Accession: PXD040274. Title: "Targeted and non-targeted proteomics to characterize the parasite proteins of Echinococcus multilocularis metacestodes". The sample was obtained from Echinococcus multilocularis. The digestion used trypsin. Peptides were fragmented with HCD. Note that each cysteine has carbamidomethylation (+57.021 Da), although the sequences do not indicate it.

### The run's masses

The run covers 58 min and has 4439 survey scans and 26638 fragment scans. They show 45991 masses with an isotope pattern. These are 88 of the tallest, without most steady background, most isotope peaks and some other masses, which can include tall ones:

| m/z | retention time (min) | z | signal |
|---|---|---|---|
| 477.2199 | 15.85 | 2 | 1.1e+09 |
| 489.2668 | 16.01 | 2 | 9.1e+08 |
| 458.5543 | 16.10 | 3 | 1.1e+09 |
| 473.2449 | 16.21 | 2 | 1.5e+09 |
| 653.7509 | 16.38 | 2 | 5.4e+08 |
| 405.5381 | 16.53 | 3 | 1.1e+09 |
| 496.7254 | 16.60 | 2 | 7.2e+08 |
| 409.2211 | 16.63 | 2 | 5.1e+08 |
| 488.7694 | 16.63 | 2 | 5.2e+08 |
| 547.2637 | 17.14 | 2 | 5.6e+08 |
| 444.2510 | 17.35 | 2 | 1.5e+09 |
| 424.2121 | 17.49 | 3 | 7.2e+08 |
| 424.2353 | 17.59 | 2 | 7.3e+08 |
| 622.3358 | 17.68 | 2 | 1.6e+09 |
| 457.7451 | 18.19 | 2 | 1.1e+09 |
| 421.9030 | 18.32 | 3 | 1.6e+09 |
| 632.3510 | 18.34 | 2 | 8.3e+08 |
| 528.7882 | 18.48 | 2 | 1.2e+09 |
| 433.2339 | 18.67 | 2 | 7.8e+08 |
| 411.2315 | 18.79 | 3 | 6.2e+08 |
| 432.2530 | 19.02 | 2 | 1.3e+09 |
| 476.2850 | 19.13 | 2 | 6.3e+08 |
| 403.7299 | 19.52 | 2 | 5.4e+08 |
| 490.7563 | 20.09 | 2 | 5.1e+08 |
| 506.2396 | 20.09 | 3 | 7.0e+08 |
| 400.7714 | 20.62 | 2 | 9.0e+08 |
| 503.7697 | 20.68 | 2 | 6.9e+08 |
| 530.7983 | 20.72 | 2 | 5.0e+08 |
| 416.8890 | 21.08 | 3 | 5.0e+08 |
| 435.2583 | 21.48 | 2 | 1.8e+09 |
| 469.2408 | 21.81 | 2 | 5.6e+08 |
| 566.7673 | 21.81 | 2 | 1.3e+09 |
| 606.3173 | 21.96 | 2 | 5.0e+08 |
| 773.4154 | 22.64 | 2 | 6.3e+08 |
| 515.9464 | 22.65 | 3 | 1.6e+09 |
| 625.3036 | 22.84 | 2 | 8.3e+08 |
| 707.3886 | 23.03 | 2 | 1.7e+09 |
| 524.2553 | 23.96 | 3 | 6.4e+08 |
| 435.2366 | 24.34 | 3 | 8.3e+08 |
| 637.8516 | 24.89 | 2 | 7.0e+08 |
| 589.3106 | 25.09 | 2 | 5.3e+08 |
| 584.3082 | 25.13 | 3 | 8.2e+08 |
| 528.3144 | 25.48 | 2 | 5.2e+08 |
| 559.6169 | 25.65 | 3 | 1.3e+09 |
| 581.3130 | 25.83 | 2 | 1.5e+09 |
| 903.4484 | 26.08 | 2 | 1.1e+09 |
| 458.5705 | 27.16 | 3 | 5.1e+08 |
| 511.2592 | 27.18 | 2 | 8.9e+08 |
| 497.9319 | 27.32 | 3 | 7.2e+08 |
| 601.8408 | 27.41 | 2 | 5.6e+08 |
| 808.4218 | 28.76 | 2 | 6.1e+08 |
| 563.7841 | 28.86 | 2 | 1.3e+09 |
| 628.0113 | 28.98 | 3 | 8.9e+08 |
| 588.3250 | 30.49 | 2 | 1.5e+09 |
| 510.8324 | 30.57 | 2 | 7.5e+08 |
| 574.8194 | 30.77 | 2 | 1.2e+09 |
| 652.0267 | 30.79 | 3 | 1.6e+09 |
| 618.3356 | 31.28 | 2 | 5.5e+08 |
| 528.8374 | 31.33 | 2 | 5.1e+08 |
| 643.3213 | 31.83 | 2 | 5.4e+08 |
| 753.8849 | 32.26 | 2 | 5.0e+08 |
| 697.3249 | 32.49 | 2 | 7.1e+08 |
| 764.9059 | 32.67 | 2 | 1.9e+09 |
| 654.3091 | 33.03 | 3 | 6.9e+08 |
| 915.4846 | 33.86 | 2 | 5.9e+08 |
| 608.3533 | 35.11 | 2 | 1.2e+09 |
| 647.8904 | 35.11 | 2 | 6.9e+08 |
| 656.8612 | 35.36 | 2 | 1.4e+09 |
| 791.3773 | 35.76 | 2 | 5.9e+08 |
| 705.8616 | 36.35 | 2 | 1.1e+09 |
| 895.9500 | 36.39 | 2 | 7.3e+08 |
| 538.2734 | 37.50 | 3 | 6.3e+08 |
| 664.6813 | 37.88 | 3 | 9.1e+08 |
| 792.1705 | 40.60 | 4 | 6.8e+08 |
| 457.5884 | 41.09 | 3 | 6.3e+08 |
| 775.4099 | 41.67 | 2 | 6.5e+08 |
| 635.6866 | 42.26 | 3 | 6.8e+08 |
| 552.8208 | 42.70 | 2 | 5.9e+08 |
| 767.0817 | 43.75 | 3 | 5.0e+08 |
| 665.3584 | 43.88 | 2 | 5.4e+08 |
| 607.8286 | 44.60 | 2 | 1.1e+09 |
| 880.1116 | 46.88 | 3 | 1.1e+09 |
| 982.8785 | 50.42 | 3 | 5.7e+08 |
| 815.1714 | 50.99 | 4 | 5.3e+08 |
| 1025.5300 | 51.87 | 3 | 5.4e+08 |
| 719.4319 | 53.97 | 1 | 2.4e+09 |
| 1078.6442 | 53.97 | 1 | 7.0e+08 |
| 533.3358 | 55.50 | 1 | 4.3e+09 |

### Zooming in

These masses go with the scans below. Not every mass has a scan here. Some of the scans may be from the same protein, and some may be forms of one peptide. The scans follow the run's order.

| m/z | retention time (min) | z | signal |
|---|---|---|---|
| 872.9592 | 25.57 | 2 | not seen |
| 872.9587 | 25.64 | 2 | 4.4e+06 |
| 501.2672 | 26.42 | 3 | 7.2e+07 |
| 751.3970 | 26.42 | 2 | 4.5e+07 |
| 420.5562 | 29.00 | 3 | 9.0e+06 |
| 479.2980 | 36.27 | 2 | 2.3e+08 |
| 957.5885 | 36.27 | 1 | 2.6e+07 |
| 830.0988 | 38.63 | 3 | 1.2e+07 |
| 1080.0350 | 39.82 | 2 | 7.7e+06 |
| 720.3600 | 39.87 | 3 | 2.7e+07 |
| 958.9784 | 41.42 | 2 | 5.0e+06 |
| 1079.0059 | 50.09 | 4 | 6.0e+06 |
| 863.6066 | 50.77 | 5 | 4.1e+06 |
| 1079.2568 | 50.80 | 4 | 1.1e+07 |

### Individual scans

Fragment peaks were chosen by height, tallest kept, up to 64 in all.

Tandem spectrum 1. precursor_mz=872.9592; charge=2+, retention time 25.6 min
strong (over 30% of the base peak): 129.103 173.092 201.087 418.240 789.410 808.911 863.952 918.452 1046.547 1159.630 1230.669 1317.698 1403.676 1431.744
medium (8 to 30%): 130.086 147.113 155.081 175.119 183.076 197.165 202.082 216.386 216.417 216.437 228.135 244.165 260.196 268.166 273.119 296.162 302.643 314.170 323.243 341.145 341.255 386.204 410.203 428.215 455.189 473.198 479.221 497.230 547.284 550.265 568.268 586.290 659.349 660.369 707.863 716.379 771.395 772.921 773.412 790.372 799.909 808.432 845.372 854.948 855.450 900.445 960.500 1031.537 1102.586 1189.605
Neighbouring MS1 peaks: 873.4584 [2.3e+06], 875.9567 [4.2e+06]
Peptide matches: {"EAINSALKEEIERDK": "high"}
Source protein: Pyruvate dehydrogenase E1 component subunit beta (EmuJ_000956200, A0A068YHS6)
Peak annotations:
y7: 918.452
y8: 1046.547
b2: 201.087
y1-H2O: 129.103
y9: 1159.630
prec-H2O^2+: 863.952
y10: 1230.669
y6: 789.410
y11: 1317.698
y12: 1431.744
a2: 173.092
y3: 418.240
y5: 660.369
internal-NS: 202.082
y12^2+: 716.379
b14^2+: 799.909
internal-IN: 228.135
b3: 314.170
y13^2+: 772.921
b2-H2O: 183.076
y4: 547.284
y7-H2O: 900.445
internal-NSA: 273.119
b5-H2O: 497.230
y1: 147.113
b3-H2O: 296.162
b6-H2O: 568.268
internal-AINS: 386.204
y12-NH3^2+: 707.863
y1-NH3: 130.086
b4-H2O: 410.203
b4: 428.215
y14^2+: 808.432
y11^2+: 659.349
y6-H2O: 771.395

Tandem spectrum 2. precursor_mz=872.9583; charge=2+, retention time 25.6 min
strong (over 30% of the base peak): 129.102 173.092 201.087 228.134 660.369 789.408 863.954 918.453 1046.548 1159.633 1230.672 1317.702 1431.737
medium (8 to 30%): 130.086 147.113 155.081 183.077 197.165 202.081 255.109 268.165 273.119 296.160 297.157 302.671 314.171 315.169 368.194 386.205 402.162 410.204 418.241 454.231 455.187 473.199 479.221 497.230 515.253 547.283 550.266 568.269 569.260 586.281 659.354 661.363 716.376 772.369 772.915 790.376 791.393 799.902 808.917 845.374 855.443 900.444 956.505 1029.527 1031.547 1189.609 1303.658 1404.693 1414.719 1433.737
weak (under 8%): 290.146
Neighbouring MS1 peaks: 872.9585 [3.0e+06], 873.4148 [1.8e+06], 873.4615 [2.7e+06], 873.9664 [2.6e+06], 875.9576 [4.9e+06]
The same precursor as scan 1 and at about the same time. Recurring here: that scan's y8, y9, y10, y11, y11^2+, y12, y12^2+ and y13^2+.
Peptide matches: {"EAINSALKEEIERDK": "high"}
Source protein: Pyruvate dehydrogenase E1 component subunit beta (EmuJ_000956200, A0A068YHS6)
Peak annotations:
b2: 201.087
y7: 918.453
y8: 1046.548
y9: 1159.633
prec-H2O^2+: 863.954
y1-H2O: 129.102
y10: 1230.672
y12: 1431.737
y6: 789.408
y11: 1317.702
a2: 173.092
internal-IN: 228.134
y5: 660.369
y3: 418.241
y12^2+: 716.376
internal-NS: 202.081
b2-H2O: 183.077
b3: 314.171
y4: 547.283
y7-H2O: 900.444
internal-NSA: 273.119
b6: 586.281
internal-AINS: 386.205
b6-H2O: 568.269
b5-H2O: 497.230
b14-NH3^2+: 791.393
y13^2+: 772.915
b14^2+: 799.902
b3-H2O: 296.160
y1: 147.113
y12-NH3: 1414.719
y11^2+: 659.354
b4-H2O: 410.204
b6-NH3: 569.260
internal-INS: 315.169
y1-NH3: 130.086
b9: 956.505
internal-NSA-H2O: 255.109
y8-NH3: 1029.527
internal-INS-H2O: 297.157

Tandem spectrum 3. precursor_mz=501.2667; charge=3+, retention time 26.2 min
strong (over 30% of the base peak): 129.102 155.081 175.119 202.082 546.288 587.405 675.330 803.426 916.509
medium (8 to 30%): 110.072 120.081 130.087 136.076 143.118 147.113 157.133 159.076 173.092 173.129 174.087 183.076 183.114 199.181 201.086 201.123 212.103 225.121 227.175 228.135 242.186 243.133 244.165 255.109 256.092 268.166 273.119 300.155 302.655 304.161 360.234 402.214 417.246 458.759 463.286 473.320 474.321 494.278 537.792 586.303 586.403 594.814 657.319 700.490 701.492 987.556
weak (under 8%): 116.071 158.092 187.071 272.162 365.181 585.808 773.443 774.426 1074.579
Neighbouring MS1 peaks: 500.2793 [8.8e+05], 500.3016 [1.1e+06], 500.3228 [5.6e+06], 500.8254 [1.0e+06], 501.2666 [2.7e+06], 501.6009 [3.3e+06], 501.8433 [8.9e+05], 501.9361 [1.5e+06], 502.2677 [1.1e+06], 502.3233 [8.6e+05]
Compared with scan 2, this peptide measures about 243.12 Da lighter. Shared peaks include scan 2's b2. Moved by the same mass: scan 2's y3 to 175.119 (y1 here), y4 to 304.161 (y2 here), y5 to 417.246 (y3 here), y6 to 546.288 (y4 here), y7 to 675.330 (y5 here).
Peptide matches: {"EAINSALKEEIER": "high"}
Source protein: Pyruvate dehydrogenase E1 component subunit beta (EmuJ_000956200, A0A068YHS6)
Peak annotations:
y5: 675.330
y1: 175.119
y6: 803.426
y7: 916.509
y4: 546.288
internal-NS: 202.082
internal-NSA: 273.119
y10^2+: 594.814
y9^2+: 537.792
y3: 417.246
a2: 173.092
y10-NH3^2+: 586.303
b2-H2O: 183.076
y6^2+: 402.214
internal-IN: 228.135
y2: 304.161
internal-SA: 159.076
internal-LK: 242.186
y7^2+: 458.759
b2: 201.086
y5-H2O: 657.319
y8: 987.556
internal-EI: 243.133
internal-NSA-H2O: 255.109
internal-NS-CO: 174.087
internal-EI-H2O: 225.121
y8^2+: 494.278
y10-H2O^2+: 585.808
y1-NH3: 158.092
internal-SAL: 272.162
y9: 1074.579

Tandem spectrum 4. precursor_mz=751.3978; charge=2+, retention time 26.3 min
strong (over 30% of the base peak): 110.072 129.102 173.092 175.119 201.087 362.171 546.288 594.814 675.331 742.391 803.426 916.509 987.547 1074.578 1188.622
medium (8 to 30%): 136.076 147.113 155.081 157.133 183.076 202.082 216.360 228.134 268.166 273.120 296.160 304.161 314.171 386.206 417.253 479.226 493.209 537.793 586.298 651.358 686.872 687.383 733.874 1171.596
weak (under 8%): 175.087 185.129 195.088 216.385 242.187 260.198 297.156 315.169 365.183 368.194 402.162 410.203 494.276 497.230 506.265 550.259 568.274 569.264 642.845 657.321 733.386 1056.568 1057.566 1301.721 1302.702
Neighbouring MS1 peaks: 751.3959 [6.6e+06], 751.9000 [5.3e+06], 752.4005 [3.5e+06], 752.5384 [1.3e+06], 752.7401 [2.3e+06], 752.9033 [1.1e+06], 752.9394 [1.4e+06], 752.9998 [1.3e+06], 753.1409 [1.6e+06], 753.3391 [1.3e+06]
The same neutral mass as scan 3, in a different charge state and at about the same time. The peaks in common include that scan's y5, y6, y7, y8, y8^2+, y9, y9^2+ and y10^2+.
Peptide matches: {"EAINSALKEEIER": "high"}
Source protein: Pyruvate dehydrogenase E1 component subunit beta (EmuJ_000956200, A0A068YHS6)
Peak annotations:
b2: 201.087
y6: 803.426
y10: 1188.622
y7: 916.509
y9: 1074.578
y5: 675.331
y1: 175.119
y8: 987.547
y10^2+: 594.814
a2: 173.092
prec-H2O^2+: 742.391
y4: 546.288
b2-H2O: 183.076
y11^2+: 651.358
internal-IN: 228.134
internal-NS: 202.082
y10-NH3: 1171.596
internal-NSA: 273.120
y9^2+: 537.793
y10-NH3^2+: 586.298
b3: 314.171
y2: 304.161
b3-H2O: 296.160
y12^2+: 686.872
internal-AINS: 386.206
internal-AI-CO: 157.133
b4-H2O: 410.203
y11-NH3^2+: 642.845
internal-INS-H2O: 297.156
y8^2+: 494.276
internal-INS: 315.169
y5-H2O: 657.321
internal-AI: 185.129
internal-LK: 242.187
y9-H2O 13C: 1057.566
b6-H2O: 568.274
y9-H2O: 1056.568

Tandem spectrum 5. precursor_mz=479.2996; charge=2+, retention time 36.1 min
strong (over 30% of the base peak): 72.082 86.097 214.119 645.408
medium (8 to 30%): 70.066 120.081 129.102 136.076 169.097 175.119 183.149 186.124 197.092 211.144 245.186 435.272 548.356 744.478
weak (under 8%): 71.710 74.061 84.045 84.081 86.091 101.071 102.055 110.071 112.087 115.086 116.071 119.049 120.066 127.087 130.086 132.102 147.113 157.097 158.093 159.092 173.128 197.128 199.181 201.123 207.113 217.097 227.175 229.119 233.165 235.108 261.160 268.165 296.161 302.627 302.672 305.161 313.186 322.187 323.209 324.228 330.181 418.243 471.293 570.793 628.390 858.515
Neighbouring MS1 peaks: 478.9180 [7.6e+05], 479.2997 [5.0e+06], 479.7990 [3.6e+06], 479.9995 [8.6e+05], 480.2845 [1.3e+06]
Peptide matches: {"VNVPILFR": "high"}
Source protein: Pyruvate dehydrogenase E1 component subunit beta (EmuJ_000956200, A0A068YHS6)
Peak annotations:
b2: 214.119
y5: 645.408
immonium V: 72.082
immonium L/I: 86.097
immonium P: 70.066
b2-NH3: 197.092
y1: 175.119
immonium F: 120.081
a2: 186.124
internal-PI-CO: 183.149
internal-PI: 211.144
y3: 435.272
y4: 548.356
y6: 744.478
y2: 322.187
y5^2+: 323.209
internal-PIL: 324.228
y2-NH3: 305.161
b3: 313.186
y7: 858.515
y3-NH3: 418.243
y1-NH3: 158.093
internal-LF-CO: 233.165
internal-IL-CO: 199.181
internal-LF: 261.160
immonium R-NH3: 112.087
internal-VP: 197.128
b3-NH3: 296.161
internal-IL: 227.175
internal-PILF: 471.293

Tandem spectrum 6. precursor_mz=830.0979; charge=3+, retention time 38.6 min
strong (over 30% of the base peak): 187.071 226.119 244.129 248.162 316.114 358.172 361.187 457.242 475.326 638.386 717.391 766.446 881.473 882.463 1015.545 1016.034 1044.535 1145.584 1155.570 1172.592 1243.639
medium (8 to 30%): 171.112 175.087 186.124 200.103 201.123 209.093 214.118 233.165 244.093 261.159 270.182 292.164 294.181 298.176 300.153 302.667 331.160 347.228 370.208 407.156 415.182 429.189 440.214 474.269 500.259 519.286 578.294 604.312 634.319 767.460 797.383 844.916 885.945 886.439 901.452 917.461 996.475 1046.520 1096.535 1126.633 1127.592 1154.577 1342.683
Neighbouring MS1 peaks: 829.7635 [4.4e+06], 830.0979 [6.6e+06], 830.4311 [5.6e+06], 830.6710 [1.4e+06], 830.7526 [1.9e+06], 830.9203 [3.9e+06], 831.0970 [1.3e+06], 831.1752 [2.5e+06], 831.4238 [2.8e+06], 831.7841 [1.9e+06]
Peptide matches: {"DKNVFILGEEVAQYDGAYKVTK with an M+1 precursor": "high"}
Source protein: Pyruvate dehydrogenase E1 component subunit beta (EmuJ_000956200, A0A068YHS6)
Peak annotations:
y9: 1044.535
y7: 766.446
y8: 881.473
b2-H2O: 226.119
y11: 1243.639
b2: 244.129
b6: 717.391
b10: 1145.584
internal-GEE: 316.114
y2: 248.162
internal-GE: 187.071
internal-NVF: 361.187
b4: 457.242
y10: 1172.592
y10-NH3: 1155.570
b3: 358.172
y18^2+: 1016.034
y4: 475.326
y5: 638.386
internal-YK: 292.164
y3: 347.228
internal-FI: 261.159
y10-NH3^2+: 578.294
b5: 604.312
internal-AQ: 200.103
internal-NV-CO: 186.124
internal-VT: 201.123
internal-DGA: 244.093
internal-NV: 214.118
internal-FI-CO: 233.165
y16^2+ 13C: 886.439
b4-NH3: 440.214
internal-GEEV: 415.182
internal-NVFI: 474.269
internal-QYD: 407.156
y16^2+: 885.945
y12: 1342.683
y10-H2O: 1154.577
internal-LG: 171.112
b9-NH3^2+: 500.259

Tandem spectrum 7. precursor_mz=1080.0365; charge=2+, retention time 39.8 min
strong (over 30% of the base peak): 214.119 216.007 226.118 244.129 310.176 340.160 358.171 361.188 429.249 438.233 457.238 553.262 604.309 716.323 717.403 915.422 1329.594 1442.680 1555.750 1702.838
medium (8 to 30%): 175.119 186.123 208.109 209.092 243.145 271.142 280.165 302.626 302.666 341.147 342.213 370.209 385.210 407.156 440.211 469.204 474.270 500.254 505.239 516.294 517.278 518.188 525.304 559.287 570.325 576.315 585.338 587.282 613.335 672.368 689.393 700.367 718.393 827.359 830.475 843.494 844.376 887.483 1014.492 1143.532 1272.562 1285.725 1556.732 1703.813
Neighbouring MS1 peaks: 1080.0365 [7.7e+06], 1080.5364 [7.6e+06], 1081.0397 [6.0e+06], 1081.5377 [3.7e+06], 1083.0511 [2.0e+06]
Peptide matches: {"DKNVFILGEEVAQYDGAYK": "high"}
Source protein: Pyruvate dehydrogenase E1 component subunit beta (EmuJ_000956200, A0A068YHS6)
Peak annotations:
y12: 1329.594
y4: 438.233
b2: 244.129
y13: 1442.680
b2-H2O: 226.118
y6: 716.323
b4: 457.238
b3: 358.171
y8: 915.422
internal-NVF: 361.188
y2: 310.176
y5: 553.262
y15: 1702.838
internal-NV: 214.119
y14: 1555.750
b5: 604.309
b3-H2O: 340.160
y9: 1014.492
b4-NH3: 440.211
internal-NV-CO: 186.123
y10: 1143.532
y7: 844.376
b7: 830.475
internal-KN: 243.145
b15-H2O: 1703.813
internal-NVFI: 474.270
b9-NH3^2+: 500.254
b3-NH3: 341.147
a5: 576.315
y7-NH3: 827.359
y11: 1272.562
b5-NH3: 587.282
internal-QYD: 407.156
internal-KNV: 342.213
b6-NH3: 700.367

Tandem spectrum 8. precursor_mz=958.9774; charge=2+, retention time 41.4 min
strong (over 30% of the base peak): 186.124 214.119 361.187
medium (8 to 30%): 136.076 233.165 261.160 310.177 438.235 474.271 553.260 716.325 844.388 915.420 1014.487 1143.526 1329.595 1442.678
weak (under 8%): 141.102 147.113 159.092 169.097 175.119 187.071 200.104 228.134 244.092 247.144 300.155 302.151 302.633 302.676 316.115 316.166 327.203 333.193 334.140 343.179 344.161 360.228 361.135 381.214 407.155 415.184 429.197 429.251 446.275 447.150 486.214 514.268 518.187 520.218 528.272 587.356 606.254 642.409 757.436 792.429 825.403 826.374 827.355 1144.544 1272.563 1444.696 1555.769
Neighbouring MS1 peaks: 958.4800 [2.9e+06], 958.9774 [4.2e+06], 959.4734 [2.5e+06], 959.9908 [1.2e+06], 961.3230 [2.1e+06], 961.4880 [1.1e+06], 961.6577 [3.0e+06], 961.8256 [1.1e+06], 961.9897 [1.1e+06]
Peptide matches: {"NVFILGEEVAQYDGAYK with an M+1 precursor": "high"}
Source protein: Pyruvate dehydrogenase E1 component subunit beta (EmuJ_000956200, A0A068YHS6)
Peak annotations:
b3: 361.187
b2: 214.119
a2: 186.124
y12: 1329.595
y4: 438.235
y8: 915.420
internal-FI-CO: 233.165
y6: 716.325
b4: 474.271
internal-FI: 261.160
y13: 1442.678
y5: 553.260
y2: 310.177
immonium Y: 136.076
y9: 1014.487
y7: 844.388
y10: 1143.526
y7-NH3: 827.355
y11: 1272.563
y1: 147.113
b3-H2O: 343.179
internal-GEE: 316.115
internal-QYD: 407.155
b3-NH3: 344.161
internal-VF: 247.144
internal-AQ: 200.104
a3: 333.193
internal-GE: 187.071
a4: 446.275
internal-GEEV: 415.184
y14: 1555.769
b5: 587.356
y7-H2O: 826.374
internal-LGEE: 429.197
internal-LGE: 300.155
internal-DGA: 244.092
internal-VFI: 360.228
y3: 381.214

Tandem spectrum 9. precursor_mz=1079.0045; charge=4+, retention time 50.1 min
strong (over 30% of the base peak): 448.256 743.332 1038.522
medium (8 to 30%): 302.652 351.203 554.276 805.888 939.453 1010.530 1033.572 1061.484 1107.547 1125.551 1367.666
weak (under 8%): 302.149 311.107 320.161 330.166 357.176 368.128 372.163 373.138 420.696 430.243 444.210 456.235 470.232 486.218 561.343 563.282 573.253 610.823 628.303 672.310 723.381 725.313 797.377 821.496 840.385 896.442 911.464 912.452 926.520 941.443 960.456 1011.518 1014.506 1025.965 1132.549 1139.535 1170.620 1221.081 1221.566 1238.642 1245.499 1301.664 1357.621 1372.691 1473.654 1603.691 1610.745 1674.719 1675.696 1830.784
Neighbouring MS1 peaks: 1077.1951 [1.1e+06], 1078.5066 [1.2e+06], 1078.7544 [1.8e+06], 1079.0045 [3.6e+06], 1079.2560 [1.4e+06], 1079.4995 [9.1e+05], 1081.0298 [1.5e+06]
Peptide matches: {"AGIRDDDPVVSLENELM[Oxidation]YGVAMDTSDEAMHPDFLIPFGK with an M+2 precursor": "high"}
Source protein: Pyruvate dehydrogenase E1 component subunit beta (EmuJ_000956200, A0A068YHS6)
Peak annotations:
y4: 448.256
b7: 743.332
b10: 1038.522
b9: 939.453
y9: 1033.572
b15^2+: 805.888
b11: 1125.551
b11-H2O^2+: 554.276
b13: 1367.666
y3: 351.203
a10: 1010.530
y19^2+: 1061.484
b11-H2O: 1107.547
b8^2+: 420.696
y21^2+: 1139.535
b12: 1238.642
b6: 628.303
y4-H2O: 430.243
y10: 1170.620
a9: 911.464
y5: 561.343
internal-LEN: 357.176
internal-YGV: 320.161
b8: 840.385
y22^2+: 1221.081
internal-M[Oxidation]Y: 311.107
b7-H2O: 725.313
internal-PFG: 302.149
b9^2+: 470.232
y12: 1372.691
internal-ENE: 373.138
b7^2+: 372.163
y18^2+: 1025.965
internal-LENE: 486.218
y7: 821.496
y11: 1301.664
b15-NH3^2+: 797.377
internal-SLEN: 444.210
b11^2+: 563.282
y17^2+: 960.456
b12-H2O^2+: 610.823
internal-M[Oxidation]YG: 368.128
b15: 1610.745
internal-SLE: 330.166

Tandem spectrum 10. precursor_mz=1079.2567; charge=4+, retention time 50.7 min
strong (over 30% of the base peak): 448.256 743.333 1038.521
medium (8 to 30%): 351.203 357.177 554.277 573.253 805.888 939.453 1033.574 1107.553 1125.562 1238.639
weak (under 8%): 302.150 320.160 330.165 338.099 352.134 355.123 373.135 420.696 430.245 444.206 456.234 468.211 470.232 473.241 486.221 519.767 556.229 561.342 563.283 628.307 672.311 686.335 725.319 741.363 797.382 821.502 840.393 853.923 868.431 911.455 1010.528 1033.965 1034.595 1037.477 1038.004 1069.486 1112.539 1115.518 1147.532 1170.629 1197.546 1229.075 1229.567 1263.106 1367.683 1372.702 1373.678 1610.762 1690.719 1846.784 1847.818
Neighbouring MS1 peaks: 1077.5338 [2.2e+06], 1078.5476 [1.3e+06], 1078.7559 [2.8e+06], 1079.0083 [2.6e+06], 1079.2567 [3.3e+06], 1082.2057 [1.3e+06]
Peptide matches: {"AGIRDDDPVVSLENELMYGVAM[Oxidation]DTSDEAMHPDFLIPFGK with an M+3 precursor": "medium", "AGIRDDDPVVSLENELMYGVAMDTSDEAM[Oxidation]HPDFLIPFGK with an M+3 precursor": "very low"}
Source protein: Pyruvate dehydrogenase E1 component subunit beta (EmuJ_000956200, A0A068YHS6)
Peak annotations (top candidate):
y4: 448.256
b7: 743.333
b10: 1038.521
b9: 939.453
b15^2+: 805.888
y9: 1033.574
b11-H2O^2+: 554.277
y3: 351.203
b11: 1125.562
internal-LEN: 357.177
b11-H2O: 1107.553
b12: 1238.639
y5: 561.342
y22^2+ 13C: 1229.567
b13: 1367.683
y4-H2O: 430.245
a10: 1010.528
y19^2+: 1069.486
a9: 911.455
internal-YGV: 320.160
y21^2+: 1147.532
b6: 628.307
internal-PFG: 302.150
b9^2+: 470.232
b15-NH3^2+: 797.382
internal-ENE: 373.135
b8: 840.393
y10: 1170.629
b8^2+: 420.696
b7-H2O: 725.319
b11^2+: 563.283
internal-SLE: 330.165
y12: 1372.702
internal-LENE: 486.221
internal-PDFL: 473.241
internal-ENE-H2O: 355.123
y22^2+: 1229.075
y7: 821.502
b10^2+: 519.767
internal-SLEN: 444.206
b19^2+: 1038.004
internal-MYG: 352.134
b15: 1610.762
y18^2+: 1033.965
b14^2+: 741.363
b16-NH3^2+: 853.923

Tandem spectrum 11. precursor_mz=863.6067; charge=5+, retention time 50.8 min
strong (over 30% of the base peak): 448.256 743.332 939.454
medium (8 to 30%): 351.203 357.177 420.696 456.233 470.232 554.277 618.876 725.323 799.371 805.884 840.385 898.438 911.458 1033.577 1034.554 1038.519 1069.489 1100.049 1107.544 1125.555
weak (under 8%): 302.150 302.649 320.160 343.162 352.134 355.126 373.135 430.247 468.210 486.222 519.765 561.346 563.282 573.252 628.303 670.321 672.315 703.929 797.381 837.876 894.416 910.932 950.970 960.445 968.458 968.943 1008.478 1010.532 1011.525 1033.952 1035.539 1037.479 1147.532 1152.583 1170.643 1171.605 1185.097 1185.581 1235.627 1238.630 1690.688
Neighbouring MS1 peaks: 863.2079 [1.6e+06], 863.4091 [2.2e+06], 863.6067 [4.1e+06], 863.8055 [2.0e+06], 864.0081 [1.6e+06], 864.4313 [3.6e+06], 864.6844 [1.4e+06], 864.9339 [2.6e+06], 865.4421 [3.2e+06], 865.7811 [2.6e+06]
Peptide matches: {"AGIRDDDPVVSLENELMYGVAMDTSDEAM[Oxidation]HPDFLIPFGK with an M+3 precursor": "medium", "AGIRDDDPVVSLENELMYGVAM[Oxidation]DTSDEAMHPDFLIPFGK with an M+3 precursor": "very low"}
Source protein: Pyruvate dehydrogenase E1 component subunit beta (EmuJ_000956200, A0A068YHS6)
Peak annotations (top candidate):
y4: 448.256
b7: 743.332
b9: 939.454
b10: 1038.519
b8: 840.385
y9: 1033.577
b8^2+: 420.696
a9: 911.458
internal-LEN: 357.177
b7-H2O: 725.323
b15^2+: 805.884
b11-H2O: 1107.544
b9^2+: 470.232
y3: 351.203
b11-H2O^2+: 554.277
y19^2+: 1069.489
b11: 1125.555
y18^2+: 1033.952
y19-CH4SO^2+: 1037.479
b15-NH3^2+: 797.381
internal-YGV: 320.160
b6: 628.303
y17^2+: 968.458
a10: 1010.532
y10: 1170.643
y5: 561.346
y21^2+: 1147.532
y4-H2O: 430.247
b12: 1238.630
internal-ENE: 373.135
b10^2+: 519.765
internal-PFG: 302.150
b11^2+: 563.282
y16^2+: 910.932
internal-MYG: 352.134
internal-LENE: 486.222
internal-ENE-H2O: 355.126

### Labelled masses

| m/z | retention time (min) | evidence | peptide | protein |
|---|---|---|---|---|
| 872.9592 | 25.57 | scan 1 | EAINSALKEEIERDK | Pyruvate dehydrogenase E1 component subunit beta (A0A068YHS6) |
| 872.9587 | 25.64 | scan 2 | EAINSALKEEIERDK | Pyruvate dehydrogenase E1 component subunit beta (A0A068YHS6) |
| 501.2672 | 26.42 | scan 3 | EAINSALKEEIER | Pyruvate dehydrogenase E1 component subunit beta (A0A068YHS6) |
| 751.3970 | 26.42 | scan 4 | EAINSALKEEIER | Pyruvate dehydrogenase E1 component subunit beta (A0A068YHS6) |
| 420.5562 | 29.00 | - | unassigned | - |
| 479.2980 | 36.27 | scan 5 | VNVPILFR | Pyruvate dehydrogenase E1 component subunit beta (A0A068YHS6) |
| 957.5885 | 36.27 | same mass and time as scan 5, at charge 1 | VNVPILFR | Pyruvate dehydrogenase E1 component subunit beta (A0A068YHS6) |
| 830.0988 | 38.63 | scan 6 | DKNVFILGEEVAQYDGAYKVTK with an M+1 precursor | Pyruvate dehydrogenase E1 component subunit beta (A0A068YHS6) |
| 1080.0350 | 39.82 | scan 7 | DKNVFILGEEVAQYDGAYK | Pyruvate dehydrogenase E1 component subunit beta (A0A068YHS6) |
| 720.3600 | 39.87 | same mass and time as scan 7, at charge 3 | DKNVFILGEEVAQYDGAYK | Pyruvate dehydrogenase E1 component subunit beta (A0A068YHS6) |
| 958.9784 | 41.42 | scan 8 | NVFILGEEVAQYDGAYK with an M+1 precursor | Pyruvate dehydrogenase E1 component subunit beta (A0A068YHS6) |
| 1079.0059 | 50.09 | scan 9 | AGIRDDDPVVSLENELM[Oxidation]YGVAMDTSDEAMHPDFLIPFGK with an M+2 precursor | Pyruvate dehydrogenase E1 component subunit beta (A0A068YHS6) |
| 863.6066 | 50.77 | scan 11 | AGIRDDDPVVSLENELMYGVAMDTSDEAM[Oxidation]HPDFLIPFGK with an M+3 precursor (site uncertain) | Pyruvate dehydrogenase E1 component subunit beta (A0A068YHS6) |
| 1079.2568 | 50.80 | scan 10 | AGIRDDDPVVSLENELMYGVAM[Oxidation]DTSDEAMHPDFLIPFGK with an M+3 precursor (site uncertain) | Pyruvate dehydrogenase E1 component subunit beta (A0A068YHS6) |

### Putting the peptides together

- Scans 1, 2, 3, 4, 5, 6, 7, 8, 9, 10 and 11: 7 peptides of Pyruvate dehydrogenase E1 component subunit beta (EmuJ_000956200, A0A068YHS6). These scans cover residues 36-70, 137-144 and 188-226 of its 359 residues.